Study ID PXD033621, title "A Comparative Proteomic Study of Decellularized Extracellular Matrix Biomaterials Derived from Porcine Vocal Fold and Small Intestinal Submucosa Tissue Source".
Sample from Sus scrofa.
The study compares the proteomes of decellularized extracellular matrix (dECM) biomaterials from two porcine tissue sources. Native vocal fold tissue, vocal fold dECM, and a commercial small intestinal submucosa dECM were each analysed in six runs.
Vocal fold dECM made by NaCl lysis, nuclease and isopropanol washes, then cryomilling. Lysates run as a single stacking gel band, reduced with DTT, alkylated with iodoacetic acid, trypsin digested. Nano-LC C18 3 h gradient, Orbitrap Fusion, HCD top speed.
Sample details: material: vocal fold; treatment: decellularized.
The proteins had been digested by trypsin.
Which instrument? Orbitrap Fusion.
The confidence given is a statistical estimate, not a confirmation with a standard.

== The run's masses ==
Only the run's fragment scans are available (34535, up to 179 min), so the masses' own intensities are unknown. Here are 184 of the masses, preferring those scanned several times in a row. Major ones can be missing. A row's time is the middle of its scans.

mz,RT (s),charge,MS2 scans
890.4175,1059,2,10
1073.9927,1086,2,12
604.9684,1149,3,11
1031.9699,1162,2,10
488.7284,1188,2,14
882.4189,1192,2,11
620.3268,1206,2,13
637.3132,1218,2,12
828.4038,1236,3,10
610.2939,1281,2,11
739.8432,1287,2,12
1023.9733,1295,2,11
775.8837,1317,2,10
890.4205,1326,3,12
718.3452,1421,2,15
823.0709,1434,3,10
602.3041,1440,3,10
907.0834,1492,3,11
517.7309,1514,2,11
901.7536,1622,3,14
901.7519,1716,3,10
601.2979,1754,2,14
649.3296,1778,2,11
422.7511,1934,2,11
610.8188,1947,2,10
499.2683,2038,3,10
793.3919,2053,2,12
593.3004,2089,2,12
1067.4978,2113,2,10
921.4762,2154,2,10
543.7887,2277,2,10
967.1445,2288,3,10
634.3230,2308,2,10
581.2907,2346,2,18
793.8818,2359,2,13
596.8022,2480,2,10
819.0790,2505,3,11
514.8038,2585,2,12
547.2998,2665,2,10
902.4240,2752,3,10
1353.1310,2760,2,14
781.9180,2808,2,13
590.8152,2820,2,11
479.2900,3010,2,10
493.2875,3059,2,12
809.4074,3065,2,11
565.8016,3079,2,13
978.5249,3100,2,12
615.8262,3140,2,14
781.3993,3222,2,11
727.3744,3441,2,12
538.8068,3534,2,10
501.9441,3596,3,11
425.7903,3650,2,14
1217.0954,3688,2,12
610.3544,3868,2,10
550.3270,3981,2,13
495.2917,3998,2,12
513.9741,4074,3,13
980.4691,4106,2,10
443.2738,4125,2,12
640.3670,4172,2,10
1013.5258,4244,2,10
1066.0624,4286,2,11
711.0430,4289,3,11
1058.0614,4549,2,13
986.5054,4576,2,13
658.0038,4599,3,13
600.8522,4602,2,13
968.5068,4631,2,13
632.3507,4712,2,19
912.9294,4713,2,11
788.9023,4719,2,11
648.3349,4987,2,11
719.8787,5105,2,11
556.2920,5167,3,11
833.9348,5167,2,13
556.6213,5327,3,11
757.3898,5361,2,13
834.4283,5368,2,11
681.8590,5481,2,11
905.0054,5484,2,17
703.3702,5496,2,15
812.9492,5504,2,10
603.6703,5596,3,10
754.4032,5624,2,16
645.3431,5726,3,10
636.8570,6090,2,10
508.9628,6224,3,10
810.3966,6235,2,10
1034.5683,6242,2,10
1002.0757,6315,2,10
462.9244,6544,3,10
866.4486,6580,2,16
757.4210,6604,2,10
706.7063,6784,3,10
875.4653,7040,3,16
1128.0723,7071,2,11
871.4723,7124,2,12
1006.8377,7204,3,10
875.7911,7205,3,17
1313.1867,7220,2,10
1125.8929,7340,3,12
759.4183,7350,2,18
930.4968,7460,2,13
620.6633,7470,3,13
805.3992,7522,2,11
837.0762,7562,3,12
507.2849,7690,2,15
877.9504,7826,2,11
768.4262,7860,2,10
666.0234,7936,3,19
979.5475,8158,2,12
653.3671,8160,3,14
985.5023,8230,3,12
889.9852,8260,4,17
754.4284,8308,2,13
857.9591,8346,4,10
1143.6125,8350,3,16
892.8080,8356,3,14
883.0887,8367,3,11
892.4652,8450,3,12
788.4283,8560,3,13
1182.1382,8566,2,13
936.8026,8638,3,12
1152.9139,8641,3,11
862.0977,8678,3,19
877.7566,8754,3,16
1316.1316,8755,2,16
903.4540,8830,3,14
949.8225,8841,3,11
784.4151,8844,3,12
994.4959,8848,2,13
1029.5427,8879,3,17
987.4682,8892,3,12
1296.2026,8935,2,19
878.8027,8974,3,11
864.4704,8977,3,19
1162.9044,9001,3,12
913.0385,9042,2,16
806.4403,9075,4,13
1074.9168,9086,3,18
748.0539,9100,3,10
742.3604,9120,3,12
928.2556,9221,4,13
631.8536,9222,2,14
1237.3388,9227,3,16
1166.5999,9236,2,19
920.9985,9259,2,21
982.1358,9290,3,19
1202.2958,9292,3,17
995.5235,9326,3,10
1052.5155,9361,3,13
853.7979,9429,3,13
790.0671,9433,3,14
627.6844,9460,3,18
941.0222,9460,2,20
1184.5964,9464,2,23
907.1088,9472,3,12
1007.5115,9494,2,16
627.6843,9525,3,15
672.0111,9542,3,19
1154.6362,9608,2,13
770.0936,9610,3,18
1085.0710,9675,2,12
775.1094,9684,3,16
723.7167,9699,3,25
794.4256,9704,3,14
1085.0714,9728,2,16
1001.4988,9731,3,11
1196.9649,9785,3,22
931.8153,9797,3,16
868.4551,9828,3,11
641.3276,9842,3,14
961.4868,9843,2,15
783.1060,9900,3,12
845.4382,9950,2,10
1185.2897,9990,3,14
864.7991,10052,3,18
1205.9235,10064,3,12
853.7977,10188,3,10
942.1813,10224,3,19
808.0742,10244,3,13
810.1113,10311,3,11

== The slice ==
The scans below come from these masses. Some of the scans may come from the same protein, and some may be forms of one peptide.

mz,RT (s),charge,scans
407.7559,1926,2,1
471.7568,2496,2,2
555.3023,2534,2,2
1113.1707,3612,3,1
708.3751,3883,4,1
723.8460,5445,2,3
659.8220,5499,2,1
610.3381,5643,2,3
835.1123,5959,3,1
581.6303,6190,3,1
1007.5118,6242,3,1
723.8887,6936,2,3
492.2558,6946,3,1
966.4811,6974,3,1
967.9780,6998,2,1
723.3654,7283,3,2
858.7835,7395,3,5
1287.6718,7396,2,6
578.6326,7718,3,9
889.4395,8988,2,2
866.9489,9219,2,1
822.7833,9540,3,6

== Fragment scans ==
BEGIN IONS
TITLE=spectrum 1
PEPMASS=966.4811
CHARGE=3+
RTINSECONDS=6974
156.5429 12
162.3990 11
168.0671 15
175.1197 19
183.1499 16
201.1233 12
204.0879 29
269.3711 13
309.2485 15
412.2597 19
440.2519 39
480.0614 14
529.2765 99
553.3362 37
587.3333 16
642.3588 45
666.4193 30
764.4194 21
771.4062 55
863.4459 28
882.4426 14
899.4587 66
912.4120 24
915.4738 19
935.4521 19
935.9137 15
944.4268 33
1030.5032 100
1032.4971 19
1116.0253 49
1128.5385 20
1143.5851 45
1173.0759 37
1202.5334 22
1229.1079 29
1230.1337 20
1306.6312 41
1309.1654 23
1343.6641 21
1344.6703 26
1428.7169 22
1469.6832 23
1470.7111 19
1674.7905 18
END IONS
Interpretation: LPASALLGEENKGFYYLMQELPQER at M+1 (prob. 80%)
From: Long-chain specific acyl-CoA dehydrogenase, mitochondrial (ACADL, P79274), if the peptide is right
Assigned peaks:
  175.12 y1
  183.15 a2
  412.26 a5
  440.25 b5
  529.28 y4
  553.34 b6
  642.36 y5
  666.42 b7
  771.41 y6
  882.44 y7-NH3
  899.46 y7
  1030.50 y8
  1116.03 y18++
  1143.59 y9
  1229.11 y20++
  1343.66 y23++

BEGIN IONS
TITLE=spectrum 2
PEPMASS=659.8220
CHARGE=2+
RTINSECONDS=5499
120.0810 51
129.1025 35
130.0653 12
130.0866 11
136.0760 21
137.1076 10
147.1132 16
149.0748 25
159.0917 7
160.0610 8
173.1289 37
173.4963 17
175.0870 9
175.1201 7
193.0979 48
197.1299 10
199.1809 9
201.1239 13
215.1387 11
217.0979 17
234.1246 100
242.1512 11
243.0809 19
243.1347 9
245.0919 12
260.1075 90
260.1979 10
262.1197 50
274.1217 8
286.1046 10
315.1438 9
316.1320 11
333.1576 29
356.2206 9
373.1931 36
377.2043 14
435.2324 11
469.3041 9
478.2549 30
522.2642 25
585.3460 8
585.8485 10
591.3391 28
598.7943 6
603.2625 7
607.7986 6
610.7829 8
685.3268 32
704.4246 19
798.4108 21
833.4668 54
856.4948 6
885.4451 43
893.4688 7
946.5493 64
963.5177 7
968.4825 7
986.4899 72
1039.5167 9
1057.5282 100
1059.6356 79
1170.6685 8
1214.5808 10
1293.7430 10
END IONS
Interpretation: NFATSLYS(fo)M(ox)IK (prob. 90%)
From: Annexin (ANXA5, A0A8D0QF74)
Assigned peaks:
  120.08 imm. F
  129.10 y1-H2O
  130.09 y1-NH3
  136.08 imm. Y
  147.11 y1
  173.13 internal-SL-CO
  201.12 internal-SL
  234.12 a2
  245.09 b2-NH3
  260.20 y2
  262.12 b2
  315.14 b3-H2O
  316.13 b3-NH3
  333.16 b3
  522.26 y4
  685.33 y5
  798.41 y6
  885.45 y7
  968.48 y8-H2O
  986.49 y8
  1039.52 y9-H2O
  1057.53 y9

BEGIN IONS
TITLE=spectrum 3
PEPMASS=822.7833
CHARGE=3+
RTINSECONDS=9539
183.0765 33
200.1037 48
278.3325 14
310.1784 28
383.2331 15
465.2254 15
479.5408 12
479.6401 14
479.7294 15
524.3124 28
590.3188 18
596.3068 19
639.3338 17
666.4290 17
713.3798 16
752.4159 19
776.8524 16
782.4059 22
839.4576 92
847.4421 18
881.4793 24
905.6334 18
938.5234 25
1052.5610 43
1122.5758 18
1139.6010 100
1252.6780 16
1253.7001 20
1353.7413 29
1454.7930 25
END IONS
Interpretation: AQAETIVSVLTTLSNVSLDTLYK (prob. 99%)
From: Coiled-coil domain containing 90B (CCDC90B, F1STU7)
Assigned peaks:
  183.08 b2-NH3
  200.10 b2
  310.18 y2
  524.31 y4
  596.31 b6-H2O
  639.33 y5
  713.38 b7
  752.42 y6
  782.41 b8-H2O
  839.46 y7
  881.48 b9-H2O
  938.52 y8
  1052.56 y9
  1122.58 y10-NH3
  1139.60 y10
  1252.68 y11
  1353.74 y12
  1454.79 y13

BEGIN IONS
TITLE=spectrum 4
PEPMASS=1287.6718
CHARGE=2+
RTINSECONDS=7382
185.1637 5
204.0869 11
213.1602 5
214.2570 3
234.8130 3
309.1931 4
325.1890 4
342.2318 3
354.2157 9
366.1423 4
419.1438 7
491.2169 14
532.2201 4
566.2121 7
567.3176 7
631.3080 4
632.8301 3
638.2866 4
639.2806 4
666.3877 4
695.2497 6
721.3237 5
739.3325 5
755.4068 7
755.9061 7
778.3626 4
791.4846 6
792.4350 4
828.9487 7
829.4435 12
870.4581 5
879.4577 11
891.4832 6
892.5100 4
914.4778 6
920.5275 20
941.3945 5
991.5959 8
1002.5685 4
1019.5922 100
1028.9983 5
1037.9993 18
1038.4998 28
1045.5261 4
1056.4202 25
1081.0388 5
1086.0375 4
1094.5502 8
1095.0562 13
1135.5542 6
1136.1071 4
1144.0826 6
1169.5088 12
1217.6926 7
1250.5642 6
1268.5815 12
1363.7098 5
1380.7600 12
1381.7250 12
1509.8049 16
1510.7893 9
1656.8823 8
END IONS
Interpretation: KGPAPLNLEVPTYEFTSDDLVIVG (prob. 99%)
From: Ubiquinol-cytochrome c reductase, Rieske iron-sulfur polypeptide 1 (UQCRFS1, F1RNZ1)
Assigned peaks:
  213.16 internal-LV
  325.19 internal-PLN
  354.22 b4
  419.14 internal-TSDD
  491.22 internal-PTYE
  567.32 internal-PLNLE
  638.29 internal-PTYEF
  666.39 internal-PLNLEV
  739.33 internal-PTYEFT
  755.41 b14++
  755.91 b14++ 13C
  791.48 b8
  828.95 b15++
  829.44 b15++ 13C
  870.46 b16-H2O++
  879.46 b16++
  914.48 b17-NH3++
  920.53 b9
  991.60 a10
  1002.57 b10-NH3
  1019.59 b10
  1029.00 b19-H2O++
  1038.00 b19++
  1038.50 b19++ 13C
  1086.04 b20-NH3++
  1094.55 b20++
  1095.06 b20++ 13C
  1144.08 b21++
  1217.69 b12
  1380.76 b13
  1509.80 b14
  1656.88 b15

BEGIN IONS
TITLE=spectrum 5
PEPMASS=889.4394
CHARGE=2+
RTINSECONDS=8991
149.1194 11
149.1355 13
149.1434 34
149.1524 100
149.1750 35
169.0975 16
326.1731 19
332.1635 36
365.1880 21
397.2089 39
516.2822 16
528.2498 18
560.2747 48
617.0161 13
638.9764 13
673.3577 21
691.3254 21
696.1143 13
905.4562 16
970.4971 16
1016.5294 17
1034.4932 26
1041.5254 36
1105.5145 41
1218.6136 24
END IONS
Interpretation: (fo)-SIPAYLAETLYYAM(ox)K (prob. 90%)
From: Annexin (ANXA5, A0A8D0QF74)
Assigned peaks:
  169.10 internal-PA
  326.17 b3
  332.16 internal-PAY
  365.19 y3
  397.21 b4
  516.28 internal-PAYLA
  528.25 y4
  560.27 b5
  673.36 b6
  691.33 y5
  905.46 y7
  970.50 y8-CH4SO
  1034.49 y8
  1041.53 y9-CH4SO
  1105.51 y9
  1218.61 y10

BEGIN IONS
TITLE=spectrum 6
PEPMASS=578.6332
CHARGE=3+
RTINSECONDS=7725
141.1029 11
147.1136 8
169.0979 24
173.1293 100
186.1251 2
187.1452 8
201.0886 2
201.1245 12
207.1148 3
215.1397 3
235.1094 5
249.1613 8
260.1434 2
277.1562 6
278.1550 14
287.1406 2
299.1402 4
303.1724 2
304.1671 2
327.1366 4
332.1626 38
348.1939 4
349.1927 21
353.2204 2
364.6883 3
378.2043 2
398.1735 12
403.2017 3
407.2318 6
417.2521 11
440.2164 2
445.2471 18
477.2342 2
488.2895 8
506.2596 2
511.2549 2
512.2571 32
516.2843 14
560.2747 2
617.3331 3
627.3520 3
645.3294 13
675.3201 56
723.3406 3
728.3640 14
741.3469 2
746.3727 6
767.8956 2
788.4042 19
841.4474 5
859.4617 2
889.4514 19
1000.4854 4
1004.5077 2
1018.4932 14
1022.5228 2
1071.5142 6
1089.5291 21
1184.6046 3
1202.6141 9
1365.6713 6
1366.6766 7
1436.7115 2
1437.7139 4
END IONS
Interpretation: SIPAYLAETLYYAMK (prob. 99%)
From: Annexin (ANXA5, A0A8D0QF74)
Assigned peaks:
  141.10 internal-PA-CO
  147.11 y1
  169.10 internal-PA
  173.13 a2
  187.15 internal-TL-CO
  201.09 internal-AE
  201.12 b2
  207.11 internal-AY-CO
  215.14 internal-TL
  235.11 internal-AY
  249.16 internal-YL-CO
  260.14 y2-H2O
  277.16 internal-YL
  278.16 y2
  299.14 internal-YY-CO
  327.14 internal-YY
  332.16 y3-NH3
  348.19 internal-AYL
  349.19 y3
  378.20 internal-TLY
  398.17 internal-YYA
  440.22 internal-LYY
  445.25 internal-IPAY
  477.23 internal-YLAE
  511.25 internal-LYYA
  512.26 y4
  516.28 internal-PAYLA
  627.35 b6-H2O
  645.33 internal-PAYLAE
  675.32 y5
  788.40 y6
  889.45 y7
  1000.49 y8-H2O
  1018.49 y8
  1071.51 y9-H2O
  1089.53 y9
  1184.60 y10-H2O
  1202.61 y10
  1365.67 y11
  1366.68 y11 13C
  1436.71 y12

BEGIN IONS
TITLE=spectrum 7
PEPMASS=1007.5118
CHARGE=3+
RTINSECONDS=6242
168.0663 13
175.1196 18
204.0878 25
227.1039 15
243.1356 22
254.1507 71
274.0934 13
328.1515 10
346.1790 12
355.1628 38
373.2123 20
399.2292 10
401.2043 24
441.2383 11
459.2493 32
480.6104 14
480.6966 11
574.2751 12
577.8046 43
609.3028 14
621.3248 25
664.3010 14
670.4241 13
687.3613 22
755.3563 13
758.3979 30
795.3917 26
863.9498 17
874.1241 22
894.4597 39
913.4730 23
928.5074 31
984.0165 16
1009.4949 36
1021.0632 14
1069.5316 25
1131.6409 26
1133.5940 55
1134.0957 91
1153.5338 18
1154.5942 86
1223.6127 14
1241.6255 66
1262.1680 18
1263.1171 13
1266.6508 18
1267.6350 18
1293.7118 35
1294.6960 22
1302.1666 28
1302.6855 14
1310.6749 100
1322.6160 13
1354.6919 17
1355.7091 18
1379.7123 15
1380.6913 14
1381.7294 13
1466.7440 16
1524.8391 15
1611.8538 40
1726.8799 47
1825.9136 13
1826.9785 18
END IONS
Interpretation: ASLEPGAEPETIVN(deam)SGLISPEGLAIDHFR (prob. 98%)
From: Nidogen-2 (NID2, A0A8D1KR58)
Assigned peaks:
  175.12 y1
  227.10 internal-EP
  243.14 internal-LE
  254.15 b3-H2O
  328.15 internal-PET
  355.16 internal-EPGA
  373.21 a4
  401.20 b4
  441.24 y3-H2O
  459.25 y3
  574.28 y4
  577.80 y10++
  621.32 y11++
  687.36 y5
  755.36 b8
  758.40 y6
  863.95 y16++
  913.47 y17++
  928.51 y8
  1133.59 y21++
  1134.10 y21++ 13C
  1154.59 y10
  1223.61 y11-H2O
  1241.63 y11
  1302.17 y25-NH3++
  1310.67 y25++
  1354.69 y12
  1466.74 y28-NH3++
  1524.84 y14
  1611.85 y15
  1726.88 y16

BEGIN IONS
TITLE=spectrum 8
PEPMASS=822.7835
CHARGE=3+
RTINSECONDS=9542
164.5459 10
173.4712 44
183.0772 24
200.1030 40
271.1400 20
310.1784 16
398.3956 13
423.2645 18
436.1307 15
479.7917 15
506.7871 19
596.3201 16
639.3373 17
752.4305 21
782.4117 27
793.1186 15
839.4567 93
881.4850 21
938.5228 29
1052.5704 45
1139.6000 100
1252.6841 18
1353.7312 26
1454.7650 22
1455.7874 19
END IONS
The same precursor as scan 3 and at about the same time. Recurring here: scan 3's y6, y7, y8, y9, y10, y11, y12 and y13.
Interpretation: AQAETIVSVLTTLSNVSLDTLYK (prob. 99%)
From: Coiled-coil domain containing 90B (CCDC90B, F1STU7)
Assigned peaks:
  183.08 b2-NH3
  200.10 b2
  271.14 b3
  310.18 y2
  423.26 y3
  639.34 y5
  752.43 y6
  782.41 b8-H2O
  839.46 y7
  881.49 b9-H2O
  938.52 y8
  1052.57 y9
  1139.60 y10
  1252.68 y11
  1353.73 y12
  1454.77 y13

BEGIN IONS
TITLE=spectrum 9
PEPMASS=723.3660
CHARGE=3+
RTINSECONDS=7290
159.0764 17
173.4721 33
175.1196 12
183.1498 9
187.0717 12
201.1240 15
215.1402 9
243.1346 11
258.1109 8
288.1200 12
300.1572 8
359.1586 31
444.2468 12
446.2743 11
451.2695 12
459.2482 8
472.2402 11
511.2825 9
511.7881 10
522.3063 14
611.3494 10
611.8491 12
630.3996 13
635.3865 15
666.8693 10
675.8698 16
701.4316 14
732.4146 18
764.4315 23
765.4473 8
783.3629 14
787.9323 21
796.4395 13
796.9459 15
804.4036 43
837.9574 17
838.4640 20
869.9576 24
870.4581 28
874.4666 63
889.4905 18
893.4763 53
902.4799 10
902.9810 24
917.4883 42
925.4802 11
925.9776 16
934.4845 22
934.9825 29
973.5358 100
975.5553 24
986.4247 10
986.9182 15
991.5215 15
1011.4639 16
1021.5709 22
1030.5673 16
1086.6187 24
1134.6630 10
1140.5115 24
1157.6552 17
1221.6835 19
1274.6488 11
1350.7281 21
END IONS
Interpretation: ADLEM(ox)QIESLKEELAYLR at M+1 (prob. 60%); else ADLEM(ox)Q(deam)IESLKEELAYLR (prob. 25%)
From: Keratin, type I cytoskeletal 14 (LOC100737113, A0A4X1UA66) (or a close relative)
Assigned peaks (best match):
  159.08 a2
  175.12 y1
  187.07 b2
  300.16 b3
  451.27 y3
  511.28 y8++
  511.79 y8++ 13C
  522.31 y4
  611.35 y10++
  611.85 y10++ 13C
  635.39 y5
  666.87 y11-H2O++
  675.87 y11++
  732.41 y12++
  764.43 y6
  787.93 y13-NH3++
  796.44 y13++
  796.95 y13++ 13C
  837.96 y14-CH4SO++
  838.46 y14-CH4SO++ 13C
  869.96 y14++
  870.46 y14++ 13C
  893.48 y7
  902.48 y15-CH4SO++
  902.98 y15-CH4SO++ 13C
  925.48 y15-H2O++
  925.98 y15-NH3++
  934.48 y15++
  934.98 y15++ 13C
  1021.57 y8
  1134.66 y9
  1221.68 y10
  1274.65 b11
  1350.73 y11

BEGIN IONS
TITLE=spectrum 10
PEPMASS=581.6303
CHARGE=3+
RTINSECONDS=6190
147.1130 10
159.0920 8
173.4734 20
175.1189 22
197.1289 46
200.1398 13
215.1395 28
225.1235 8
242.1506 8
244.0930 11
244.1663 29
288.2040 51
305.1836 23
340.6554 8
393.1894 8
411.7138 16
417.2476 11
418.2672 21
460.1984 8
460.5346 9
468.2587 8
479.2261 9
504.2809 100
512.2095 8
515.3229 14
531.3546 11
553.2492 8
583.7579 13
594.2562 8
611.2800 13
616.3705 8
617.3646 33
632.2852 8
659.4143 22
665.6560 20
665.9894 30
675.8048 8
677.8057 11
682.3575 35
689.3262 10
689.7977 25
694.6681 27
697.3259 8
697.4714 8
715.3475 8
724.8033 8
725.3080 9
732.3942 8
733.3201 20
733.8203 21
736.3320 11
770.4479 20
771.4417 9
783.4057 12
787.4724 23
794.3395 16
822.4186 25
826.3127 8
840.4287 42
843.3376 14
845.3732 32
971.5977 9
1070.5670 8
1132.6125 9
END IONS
Interpretation: DQGPNVC(cm)ALQQILGTK (prob. 99%)
From: Periostin (A0A480MR98)
Assigned peaks:
  147.11 y1
  244.09 b2
  305.18 y3
  418.27 y4
  512.21 b5
  531.35 y5
  594.26 b6-NH3
  611.28 b6
  659.41 y6
  770.45 y7-NH3
  787.47 y7
  826.31 b8-NH3
  843.34 b8
  971.60 y9
  1132.61 y10

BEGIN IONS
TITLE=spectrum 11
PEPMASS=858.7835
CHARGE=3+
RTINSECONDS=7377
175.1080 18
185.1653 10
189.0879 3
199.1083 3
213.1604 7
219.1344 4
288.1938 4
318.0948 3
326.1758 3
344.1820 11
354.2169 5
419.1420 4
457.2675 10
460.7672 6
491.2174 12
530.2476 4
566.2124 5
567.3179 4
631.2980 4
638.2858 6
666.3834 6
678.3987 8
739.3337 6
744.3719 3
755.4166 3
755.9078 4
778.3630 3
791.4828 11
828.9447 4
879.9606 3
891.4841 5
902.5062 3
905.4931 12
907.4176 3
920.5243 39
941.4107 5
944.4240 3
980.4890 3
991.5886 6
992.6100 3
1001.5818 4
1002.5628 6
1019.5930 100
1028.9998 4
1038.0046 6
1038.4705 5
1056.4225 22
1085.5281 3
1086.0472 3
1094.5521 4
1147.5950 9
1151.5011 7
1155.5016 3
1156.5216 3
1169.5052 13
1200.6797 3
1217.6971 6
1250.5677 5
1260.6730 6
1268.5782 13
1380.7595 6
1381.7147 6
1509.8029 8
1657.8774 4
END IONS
Same neutral mass as scan 4, in a different charge state and at about the same time. Shared peaks include scan 4's b9, b10, b12, b13, b14, b15++, b19++ and b20++.
Interpretation: KGPAPLNLEVPTYEFTSDDLVIVG (prob. 99%)
From: Ubiquinol-cytochrome c reductase, Rieske iron-sulfur polypeptide 1 (UQCRFS1, F1RNZ1)
Assigned peaks:
  175.11 y2
  185.17 internal-LV-CO
  189.09 internal-TS
  199.11 internal-PT
  213.16 internal-LV
  288.19 y3
  318.09 internal-SDD
  326.18 internal-EVP
  354.22 b4
  419.14 internal-TSDD
  460.77 b9++
  491.22 internal-PTYE
  567.32 internal-PLNLE
  638.29 internal-PTYEF
  666.38 internal-PLNLEV
  678.40 b7
  739.33 internal-PTYEFT
  791.48 b8
  828.94 b15++
  902.51 b9-H2O
  920.52 b9
  980.49 b18++
  1001.58 b10-H2O
  1002.56 b10-NH3
  1019.59 b10
  1029.00 b19-H2O++
  1038.00 b19++
  1086.05 b20-NH3++
  1094.55 b20++
  1200.68 b12-NH3
  1217.70 b12
  1380.76 b13
  1509.80 b14

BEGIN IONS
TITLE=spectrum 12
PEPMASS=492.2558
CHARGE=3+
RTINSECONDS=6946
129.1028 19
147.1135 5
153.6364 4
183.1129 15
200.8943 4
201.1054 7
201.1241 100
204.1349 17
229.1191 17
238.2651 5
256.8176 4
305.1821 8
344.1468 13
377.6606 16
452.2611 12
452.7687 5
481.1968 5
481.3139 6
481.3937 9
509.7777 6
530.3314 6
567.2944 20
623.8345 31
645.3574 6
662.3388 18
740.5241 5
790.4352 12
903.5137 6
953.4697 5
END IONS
Interpretation: DLLDDLKS(fo)ELTGK (prob. 85%)
From: Annexin (ANXA5, A0A8D0QF74)
Assigned peaks:
  129.10 y1-H2O
  147.11 y1
  201.12 a2
  204.13 y2
  229.12 b2
  305.18 y3
  344.15 internal-LDD
  452.26 y8++
  509.78 y9++
  567.29 y10++
  623.83 y11++
  662.34 y6
  790.44 y7
  903.51 y8

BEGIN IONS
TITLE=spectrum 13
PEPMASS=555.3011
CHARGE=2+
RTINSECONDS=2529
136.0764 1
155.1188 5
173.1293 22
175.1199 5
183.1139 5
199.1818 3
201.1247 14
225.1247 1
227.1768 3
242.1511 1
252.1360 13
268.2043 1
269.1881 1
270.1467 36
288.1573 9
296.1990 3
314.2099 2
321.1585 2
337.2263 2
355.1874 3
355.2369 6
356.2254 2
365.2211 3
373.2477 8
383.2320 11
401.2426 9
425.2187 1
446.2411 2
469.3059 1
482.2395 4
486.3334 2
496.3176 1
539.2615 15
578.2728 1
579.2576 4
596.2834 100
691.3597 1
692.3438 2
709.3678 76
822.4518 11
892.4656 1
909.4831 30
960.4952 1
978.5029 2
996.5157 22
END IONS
Interpretation: ISSILGGGSYR (prob. 99%)
From: Keratin, type I cytoskeletal 14 (LOC100737113, A0A4X1UA66) (or a close relative)
Assigned peaks:
  136.08 imm. Y
  173.13 a2
  175.12 y1
  183.11 b2-H2O
  199.18 internal-IL-CO
  201.12 b2
  227.18 internal-IL
  270.15 b3-H2O
  288.16 b3
  296.20 internal-SIL-H2O
  314.21 internal-SIL
  321.16 y2-NH3
  355.19 y7++
  373.25 a4
  383.23 b4-H2O
  401.24 b4
  425.22 y3
  446.24 y9-H2O++
  482.24 y4
  496.32 b5-H2O
  539.26 y5
  578.27 y6-H2O
  579.26 y6-NH3
  596.28 y6
  691.36 y7-H2O
  692.34 y7-NH3
  709.37 y7
  822.45 y8
  892.47 y9-NH3
  909.48 y9
  978.50 y10-H2O
  996.52 y10

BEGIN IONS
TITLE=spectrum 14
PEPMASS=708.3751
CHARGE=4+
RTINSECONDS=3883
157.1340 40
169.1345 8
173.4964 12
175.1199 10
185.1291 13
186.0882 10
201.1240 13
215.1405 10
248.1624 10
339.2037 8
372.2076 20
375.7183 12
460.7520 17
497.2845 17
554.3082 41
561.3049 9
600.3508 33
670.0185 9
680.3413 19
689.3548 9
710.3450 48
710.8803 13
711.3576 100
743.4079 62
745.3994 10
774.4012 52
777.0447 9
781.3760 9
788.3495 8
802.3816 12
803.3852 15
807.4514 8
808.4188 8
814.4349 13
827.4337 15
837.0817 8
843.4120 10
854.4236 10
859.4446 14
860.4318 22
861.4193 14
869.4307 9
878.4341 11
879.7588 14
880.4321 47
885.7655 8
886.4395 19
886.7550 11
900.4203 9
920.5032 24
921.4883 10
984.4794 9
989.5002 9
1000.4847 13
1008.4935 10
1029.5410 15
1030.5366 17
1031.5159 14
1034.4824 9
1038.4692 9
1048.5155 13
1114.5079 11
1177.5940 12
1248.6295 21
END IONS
Interpretation: none found

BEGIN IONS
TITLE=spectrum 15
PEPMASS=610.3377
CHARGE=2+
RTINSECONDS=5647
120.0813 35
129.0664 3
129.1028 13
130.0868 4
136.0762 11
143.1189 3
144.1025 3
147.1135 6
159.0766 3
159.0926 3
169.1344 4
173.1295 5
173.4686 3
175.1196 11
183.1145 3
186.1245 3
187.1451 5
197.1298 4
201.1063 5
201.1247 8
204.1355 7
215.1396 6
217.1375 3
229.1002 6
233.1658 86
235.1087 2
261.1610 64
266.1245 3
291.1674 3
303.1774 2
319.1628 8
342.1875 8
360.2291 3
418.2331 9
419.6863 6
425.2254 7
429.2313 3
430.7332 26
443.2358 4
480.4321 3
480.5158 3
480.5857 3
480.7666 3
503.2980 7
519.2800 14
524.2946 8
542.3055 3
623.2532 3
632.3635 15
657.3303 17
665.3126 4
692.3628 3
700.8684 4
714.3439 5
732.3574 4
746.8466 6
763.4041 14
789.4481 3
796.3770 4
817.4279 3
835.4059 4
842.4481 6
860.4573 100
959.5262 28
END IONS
Interpretation: FIVPMLTVDGK (prob. 90%)
From: Aldo-keto reductase family 1 member A1 (AKR1A1, P50578)
Assigned peaks:
  120.08 imm. F
  129.10 y1-H2O
  130.09 y1-NH3
  147.11 y1
  169.13 internal-VP-CO
  173.13 internal-TV-CO
  183.11 internal-TV-H2O
  186.12 y2-H2O
  187.15 internal-LT-CO
  197.13 internal-VP
  201.11 internal-PM-CO
  201.12 internal-TV
  204.14 y2
  215.14 internal-LT
  229.10 internal-PM
  233.17 a2
  261.16 b2
  319.16 y3
  342.19 internal-PML
  360.23 b3
  418.23 y4
  430.73 y8++
  443.24 internal-PMLT
  519.28 y5
  542.31 internal-PMLTV
  632.36 y6
  657.33 internal-PMLTVD
  763.40 y7
  842.45 y8-H2O
  860.46 y8
  959.53 y9

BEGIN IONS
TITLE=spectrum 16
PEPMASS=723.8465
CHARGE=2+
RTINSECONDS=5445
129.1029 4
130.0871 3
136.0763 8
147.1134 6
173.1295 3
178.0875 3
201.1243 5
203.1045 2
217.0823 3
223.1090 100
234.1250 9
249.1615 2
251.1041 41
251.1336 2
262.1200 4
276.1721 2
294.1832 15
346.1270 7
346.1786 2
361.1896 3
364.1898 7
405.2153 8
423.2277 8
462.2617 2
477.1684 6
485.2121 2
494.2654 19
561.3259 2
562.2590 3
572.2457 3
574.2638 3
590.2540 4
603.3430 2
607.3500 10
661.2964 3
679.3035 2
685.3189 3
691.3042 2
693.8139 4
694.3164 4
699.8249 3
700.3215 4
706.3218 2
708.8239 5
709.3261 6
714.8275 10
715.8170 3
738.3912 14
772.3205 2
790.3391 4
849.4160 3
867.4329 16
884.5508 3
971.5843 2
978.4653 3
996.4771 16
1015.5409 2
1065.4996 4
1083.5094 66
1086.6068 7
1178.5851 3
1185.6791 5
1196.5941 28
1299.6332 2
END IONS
Interpretation: SYLSEEMIAEFK (prob. 99%)
From: Troponin C, skeletal muscle (TNNC2, P02587)
Assigned peaks:
  129.10 y1-H2O
  130.09 y1-NH3
  136.08 imm. Y
  147.11 y1
  173.13 internal-LS-CO
  201.12 internal-LS
  217.08 internal-SE
  223.11 a2
  251.10 b2
  276.17 y2-H2O
  294.18 y2
  346.13 internal-SEE
  346.18 b3-H2O
  361.19 y6-NH3++
  364.19 b3
  405.22 y3-H2O
  423.23 y3
  477.17 internal-SEEM
  494.27 y4
  562.26 b5-H2O
  607.35 y5
  691.30 b6-H2O
  738.39 y6
  849.42 y7-H2O
  867.43 y7
  978.47 y8-H2O
  996.48 y8
  1065.50 y9-H2O
  1083.51 y9
  1178.59 y10-H2O
  1196.59 y10

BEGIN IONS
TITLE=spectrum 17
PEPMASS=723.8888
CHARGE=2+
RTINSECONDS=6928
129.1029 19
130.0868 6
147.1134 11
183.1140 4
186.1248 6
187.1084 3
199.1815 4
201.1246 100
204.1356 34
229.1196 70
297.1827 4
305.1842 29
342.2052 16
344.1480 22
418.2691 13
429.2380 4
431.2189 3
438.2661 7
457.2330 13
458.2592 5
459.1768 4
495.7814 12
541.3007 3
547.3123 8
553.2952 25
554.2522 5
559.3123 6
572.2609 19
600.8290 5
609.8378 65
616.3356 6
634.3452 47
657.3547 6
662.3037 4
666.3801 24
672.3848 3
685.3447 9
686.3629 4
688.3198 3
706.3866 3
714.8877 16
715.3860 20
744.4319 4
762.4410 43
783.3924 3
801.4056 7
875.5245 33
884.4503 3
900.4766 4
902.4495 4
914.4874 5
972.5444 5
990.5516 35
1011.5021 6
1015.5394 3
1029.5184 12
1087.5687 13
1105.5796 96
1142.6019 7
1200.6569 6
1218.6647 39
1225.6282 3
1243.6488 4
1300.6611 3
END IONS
Compared with scan 12, the neutral mass is about 27.98 Da lighter. Recurring here: scan 12's b2, y1, y2 and y3. Shifted by that mass, divided by the ion's charge: scan 12's y6 to 634.35, y7 to 762.44, y8 to 875.52, y8++ to 438.27, y9++ to 495.78.
Interpretation: DLLDDLKSELTGK (prob. 99%)
From: Annexin (ANXA5, A0A8D0QF74)
Assigned peaks:
  129.10 y1-H2O
  130.09 y1-NH3
  147.11 y1
  186.12 y2-H2O
  187.11 y2-NH3
  201.12 a2
  204.14 y2
  229.12 b2
  305.18 y3
  342.21 b3
  344.15 internal-LDD
  418.27 y4
  429.24 a4
  431.22 internal-SELT
  438.27 y8++
  457.23 b4
  495.78 y9++
  547.31 y5
  553.30 y10++
  554.25 b5-H2O
  572.26 b5
  600.83 y11-H2O++
  609.84 y11++
  616.34 y6-H2O
  634.35 y6
  657.35 a6
  666.38 y12++
  685.34 b6
  714.89 prec-H2O++
  715.39 prec-NH3++
  744.43 y7-H2O
  762.44 y7
  875.52 y8
  900.48 b8
  972.54 y9-H2O
  990.55 y9
  1011.50 b9-H2O
  1029.52 b9
  1087.57 y10-H2O
  1105.58 y10
  1142.60 b10
  1200.66 y11-H2O
  1218.66 y11
  1243.65 b11
  1300.66 b12

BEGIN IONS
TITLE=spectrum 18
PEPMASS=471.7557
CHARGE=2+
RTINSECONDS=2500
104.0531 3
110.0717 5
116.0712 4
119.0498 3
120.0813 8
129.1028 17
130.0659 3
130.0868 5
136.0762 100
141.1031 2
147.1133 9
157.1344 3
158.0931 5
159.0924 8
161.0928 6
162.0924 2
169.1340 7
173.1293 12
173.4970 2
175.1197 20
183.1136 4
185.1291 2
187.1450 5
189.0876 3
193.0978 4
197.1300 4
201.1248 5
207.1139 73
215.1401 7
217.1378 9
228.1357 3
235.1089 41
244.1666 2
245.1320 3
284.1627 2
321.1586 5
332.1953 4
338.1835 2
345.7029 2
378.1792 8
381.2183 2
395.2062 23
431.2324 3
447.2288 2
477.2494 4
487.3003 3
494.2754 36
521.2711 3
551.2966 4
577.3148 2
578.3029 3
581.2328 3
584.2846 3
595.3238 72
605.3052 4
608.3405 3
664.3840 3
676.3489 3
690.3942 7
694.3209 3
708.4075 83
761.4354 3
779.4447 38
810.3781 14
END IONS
Interpretation: YALTVGYR (prob. 99%)
From: Aldo-keto reductase family 1 member A1 (AKR1A1, P50578)
Assigned peaks:
  136.08 imm. Y
  157.13 internal-AL-CO
  158.09 y1-NH3
  173.13 internal-TV-CO
  175.12 y1
  183.11 internal-TV-H2O
  185.13 internal-AL
  187.15 internal-LT-CO
  197.13 internal-LT-H2O
  201.12 internal-TV
  207.11 a2
  215.14 internal-LT
  235.11 b2
  321.16 y2-NH3
  338.18 y2
  345.70 y6-H2O++
  378.18 y3-NH3
  381.22 y7-H2O++
  395.21 y3
  431.23 b4-H2O
  477.25 y4-NH3
  494.28 y4
  577.31 y5-H2O
  595.32 y5
  690.39 y6-H2O
  708.41 y6
  761.44 y7-H2O
  779.44 y7

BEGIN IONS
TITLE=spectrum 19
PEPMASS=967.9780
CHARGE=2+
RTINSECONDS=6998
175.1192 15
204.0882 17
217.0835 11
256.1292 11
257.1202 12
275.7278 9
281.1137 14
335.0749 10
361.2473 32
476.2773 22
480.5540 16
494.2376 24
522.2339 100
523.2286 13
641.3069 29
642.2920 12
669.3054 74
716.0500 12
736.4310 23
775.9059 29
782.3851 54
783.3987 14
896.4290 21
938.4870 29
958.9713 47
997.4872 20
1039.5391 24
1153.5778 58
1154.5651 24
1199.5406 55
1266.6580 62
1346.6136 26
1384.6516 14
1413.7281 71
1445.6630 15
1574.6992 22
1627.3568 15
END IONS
Interpretation: (fo)-LNEHFLNTSDFLDTIK (prob. 85%)
From: Isocitrate dehydrogenase [NADP], mitochondrial (IDH2, P33198)
Assigned peaks:
  217.08 internal-DT
  256.13 b2
  361.25 y3
  476.28 y4
  494.24 a4
  522.23 b4
  641.31 a5
  669.31 b5
  736.43 y6
  775.91 y13++
  782.39 b6
  896.43 b7
  938.49 y8
  958.97 prec-H2O++
  997.49 b8
  1039.54 y9
  1153.58 y10
  1199.54 b10
  1266.66 y11
  1346.61 b11
  1413.73 y12
  1574.70 b13

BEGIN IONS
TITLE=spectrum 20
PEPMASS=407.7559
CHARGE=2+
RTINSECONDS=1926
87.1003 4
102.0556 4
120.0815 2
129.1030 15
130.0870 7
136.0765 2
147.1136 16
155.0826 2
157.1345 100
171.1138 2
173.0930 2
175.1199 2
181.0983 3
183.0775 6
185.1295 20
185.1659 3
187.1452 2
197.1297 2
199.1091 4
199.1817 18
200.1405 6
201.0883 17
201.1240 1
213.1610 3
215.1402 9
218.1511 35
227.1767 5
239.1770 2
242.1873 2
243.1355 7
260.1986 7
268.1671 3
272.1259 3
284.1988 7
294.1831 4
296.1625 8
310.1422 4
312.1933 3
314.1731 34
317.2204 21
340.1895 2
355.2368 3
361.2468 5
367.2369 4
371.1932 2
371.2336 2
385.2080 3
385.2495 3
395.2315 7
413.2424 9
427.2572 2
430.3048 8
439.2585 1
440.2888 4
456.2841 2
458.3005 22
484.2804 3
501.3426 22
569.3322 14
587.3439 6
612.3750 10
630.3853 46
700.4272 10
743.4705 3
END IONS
Interpretation: ALEALVAK (prob. 99%)
From: Aldo-keto reductase family 1 member A1 (AKR1A1, P50578)
Assigned peaks:
  102.06 imm. E
  129.10 y1-H2O
  130.09 y1-NH3
  147.11 y1
  157.13 a2
  171.11 internal-VA
  173.09 internal-EA-CO
  183.08 internal-EA-H2O
  185.13 b2
  185.17 internal-LV-CO
  200.14 y2-H2O
  201.09 internal-EA
  201.12 y2-NH3
  213.16 internal-LV
  215.14 internal-LE-CO
  218.15 y2
  243.14 internal-LE
  284.20 internal-ALV
  296.16 b3-H2O
  314.17 b3
  317.22 y3
  355.24 internal-ALVA
  385.21 b4
  413.24 internal-EALV
  427.26 internal-LEAL
  430.30 y4
  501.34 y5
  612.38 y6-H2O
  630.39 y6
  743.47 y7

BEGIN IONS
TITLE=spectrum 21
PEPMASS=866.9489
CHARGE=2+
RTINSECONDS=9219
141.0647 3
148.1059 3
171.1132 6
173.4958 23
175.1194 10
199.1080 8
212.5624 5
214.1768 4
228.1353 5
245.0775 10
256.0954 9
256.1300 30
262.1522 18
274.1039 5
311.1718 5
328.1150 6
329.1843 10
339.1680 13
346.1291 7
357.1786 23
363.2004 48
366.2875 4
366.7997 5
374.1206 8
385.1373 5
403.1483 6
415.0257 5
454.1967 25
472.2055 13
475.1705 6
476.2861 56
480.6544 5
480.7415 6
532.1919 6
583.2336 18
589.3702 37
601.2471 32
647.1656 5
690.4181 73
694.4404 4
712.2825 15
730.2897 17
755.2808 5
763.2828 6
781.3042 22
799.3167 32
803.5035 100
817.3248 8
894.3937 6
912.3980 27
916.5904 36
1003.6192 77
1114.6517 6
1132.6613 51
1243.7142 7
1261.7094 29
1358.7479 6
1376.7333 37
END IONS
Interpretation: (fo)-GLGTDEESILTLLTSR (prob. 85%)
From: Annexin (ANXA5, A0A8D0QF74)
Assigned peaks:
  171.11 a2
  175.12 y1
  199.11 b2
  228.14 a3
  245.08 internal-DE
  256.10 internal-GTD-H2O
  256.13 b3
  262.15 y2
  274.10 internal-GTD
  328.12 internal-TDE-H2O
  329.18 a4
  339.17 b4-H2O
  346.13 internal-TDE
  357.18 b4
  363.20 y3
  374.12 internal-DEE
  403.15 internal-GTDE
  454.20 b5-H2O
  472.21 b5
  475.17 internal-TDEE
  476.29 y4
  583.23 b6-H2O
  589.37 y5
  601.25 b6
  690.42 y6
  712.28 b7-H2O
  730.29 b7
  799.32 b8-H2O
  803.50 y7
  817.32 b8
  912.40 b9-H2O
  916.59 y8
  1003.62 y9
  1114.65 y10-H2O
  1132.66 y10
  1261.71 y11
  1376.73 y12

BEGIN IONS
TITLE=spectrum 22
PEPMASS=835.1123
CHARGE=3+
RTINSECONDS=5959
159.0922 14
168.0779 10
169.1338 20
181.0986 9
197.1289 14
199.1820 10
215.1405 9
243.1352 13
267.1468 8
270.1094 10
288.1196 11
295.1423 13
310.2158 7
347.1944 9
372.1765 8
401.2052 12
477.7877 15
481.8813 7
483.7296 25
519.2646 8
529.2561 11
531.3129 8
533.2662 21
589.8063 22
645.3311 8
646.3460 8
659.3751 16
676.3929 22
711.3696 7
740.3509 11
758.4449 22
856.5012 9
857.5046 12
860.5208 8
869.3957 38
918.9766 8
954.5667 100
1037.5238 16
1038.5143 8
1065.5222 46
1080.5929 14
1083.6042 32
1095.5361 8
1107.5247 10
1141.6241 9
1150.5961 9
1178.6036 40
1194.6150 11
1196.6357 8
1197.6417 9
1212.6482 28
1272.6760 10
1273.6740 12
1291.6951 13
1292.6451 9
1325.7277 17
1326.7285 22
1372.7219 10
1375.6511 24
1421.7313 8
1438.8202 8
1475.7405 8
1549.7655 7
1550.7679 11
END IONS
Interpretation: AWRDPNEPVLLEEPVVQALAEK (prob. 99%)
From: Aldo-keto reductase family 1 member A1 (AKR1A1, P50578)
Assigned peaks:
  159.09 imm. W
  169.13 internal-PV-CO
  197.13 internal-PV
  215.14 internal-LE-CO
  243.14 internal-LE
  310.22 internal-PVL
  347.19 y3
  372.18 internal-LEE
  477.79 y9++
  483.73 b8++
  529.26 b4
  531.31 y5
  533.27 b9++
  589.81 b10++
  646.35 b11++
  659.38 y6
  740.35 b6
  758.44 y7
  857.50 y8
  869.40 b7
  954.57 y9
  1037.52 a9
  1065.52 b9
  1083.60 y10
  1178.60 b10
  1212.65 y11
  1273.67 b11-H2O
  1291.70 b11
  1325.73 y12
  1326.73 y12 13C
  1438.82 y13
  1549.77 b13
  1550.77 b13 13C

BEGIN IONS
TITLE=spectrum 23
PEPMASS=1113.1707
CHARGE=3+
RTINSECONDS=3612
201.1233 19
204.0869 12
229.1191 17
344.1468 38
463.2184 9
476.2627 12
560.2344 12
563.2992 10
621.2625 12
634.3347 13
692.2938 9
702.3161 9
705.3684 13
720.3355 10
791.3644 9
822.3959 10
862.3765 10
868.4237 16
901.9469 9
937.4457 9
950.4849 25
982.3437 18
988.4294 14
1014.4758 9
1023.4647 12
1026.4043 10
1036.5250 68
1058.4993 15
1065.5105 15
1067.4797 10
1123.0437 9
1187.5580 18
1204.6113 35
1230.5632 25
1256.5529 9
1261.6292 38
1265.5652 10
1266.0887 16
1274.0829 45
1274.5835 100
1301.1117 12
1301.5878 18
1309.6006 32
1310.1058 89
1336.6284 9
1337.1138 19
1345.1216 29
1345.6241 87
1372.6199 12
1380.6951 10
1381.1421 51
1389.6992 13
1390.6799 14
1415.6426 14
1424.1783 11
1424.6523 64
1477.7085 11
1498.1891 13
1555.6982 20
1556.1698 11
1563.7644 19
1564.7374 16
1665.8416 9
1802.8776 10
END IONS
Interpretation: VEDFSAAASSEQAQDHTSSQGPAPAYAASGPFR (prob. 99%)
From: Atypical kinase COQ8A, mitochondrial (COQ8A, A0A5G2R212)
Assigned peaks:
  201.12 a2
  229.12 b2
  344.15 b3
  476.26 y4
  560.23 b5-H2O
  563.30 y5
  634.33 y6
  702.32 b7-H2O
  705.37 y7
  791.36 b8
  868.42 y8
  1014.48 y20-NH3++
  1036.53 y10
  1058.50 y21++
  1204.61 y12
  1230.56 y24++
  1261.63 y13
  1265.57 y25-NH3++
  1274.08 y25++
  1274.58 y25++ 13C
  1309.60 y26++
  1310.11 y26++ 13C
  1345.12 y27++
  1345.62 y27++ 13C
  1389.70 y14
  1415.64 y29-NH3++
  1563.76 y16

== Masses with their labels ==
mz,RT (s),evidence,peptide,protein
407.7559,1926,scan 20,ALEALVAK,AKR1A1
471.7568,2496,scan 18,YALTVGYR,AKR1A1
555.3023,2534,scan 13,ISSILGGGSYR,"Keratin, type I cytoskeletal 14 (A0A4X1UA66) (or a close relative)"
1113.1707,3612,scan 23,VEDFSAAASSEQAQDHTSSQGPAPAYAASGPFR,COQ8A
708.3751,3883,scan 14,unlabelled,-
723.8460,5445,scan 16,SYLSEEMIAEFK,TNNC2
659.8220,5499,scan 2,NFATSLYS(fo)M(ox)IK,ANXA5
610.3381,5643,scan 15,FIVPMLTVDGK,AKR1A1
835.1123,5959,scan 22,AWRDPNEPVLLEEPVVQALAEK,AKR1A1
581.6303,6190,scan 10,DQGPNVC(cm)ALQQILGTK,Periostin (A0A480MR98)
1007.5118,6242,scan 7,ASLEPGAEPETIVN(deam)SGLISPEGLAIDHFR,NID2
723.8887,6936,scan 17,DLLDDLKSELTGK,ANXA5
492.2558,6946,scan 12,DLLDDLKS(fo)ELTGK,ANXA5
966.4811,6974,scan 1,LPASALLGEENKGFYYLMQELPQER at M+1 (uncertain),"ACADL, if the peptide is right"
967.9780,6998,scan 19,(fo)-LNEHFLNTSDFLDTIK,IDH2
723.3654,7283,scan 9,ADLEM(ox)QIESLKEELAYLR at M+1 (uncertain),"Keratin, type I cytoskeletal 14 (A0A4X1UA66) (or a close relative)"
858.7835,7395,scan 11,KGPAPLNLEVPTYEFTSDDLVIVG,UQCRFS1
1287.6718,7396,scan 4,KGPAPLNLEVPTYEFTSDDLVIVG,UQCRFS1
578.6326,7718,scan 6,SIPAYLAETLYYAMK,ANXA5
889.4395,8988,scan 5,(fo)-SIPAYLAETLYYAM(ox)K,ANXA5
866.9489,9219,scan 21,(fo)-GLGTDEESILTLLTSR,ANXA5
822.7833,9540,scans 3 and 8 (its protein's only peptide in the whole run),AQAETIVSVLTTLSNVSLDTLYK,CCDC90B (rests on one peptide)

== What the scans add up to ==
- Scans 2, 5, 6, 12, 17 and 21: 4 peptides of Annexin (ANXA5, A0A8D0QF74). These scans cover residues 30-45, 64-76, 246-260 and 291-301 of its 321 residues.
- Scans 9 and 13: 2 peptides of Keratin, type I cytoskeletal 14 (LOC100737113, A0A4X1UA66). These scans cover residues 70-80 and 278-295 of its 516 residues.
- Scans 15, 18, 20 and 22: 4 peptides of Aldo-keto reductase family 1 member A1 (AKR1A1, P50578). These scans cover residues 35-42, 146-153, 219-240 and 298-308 of its 325 residues.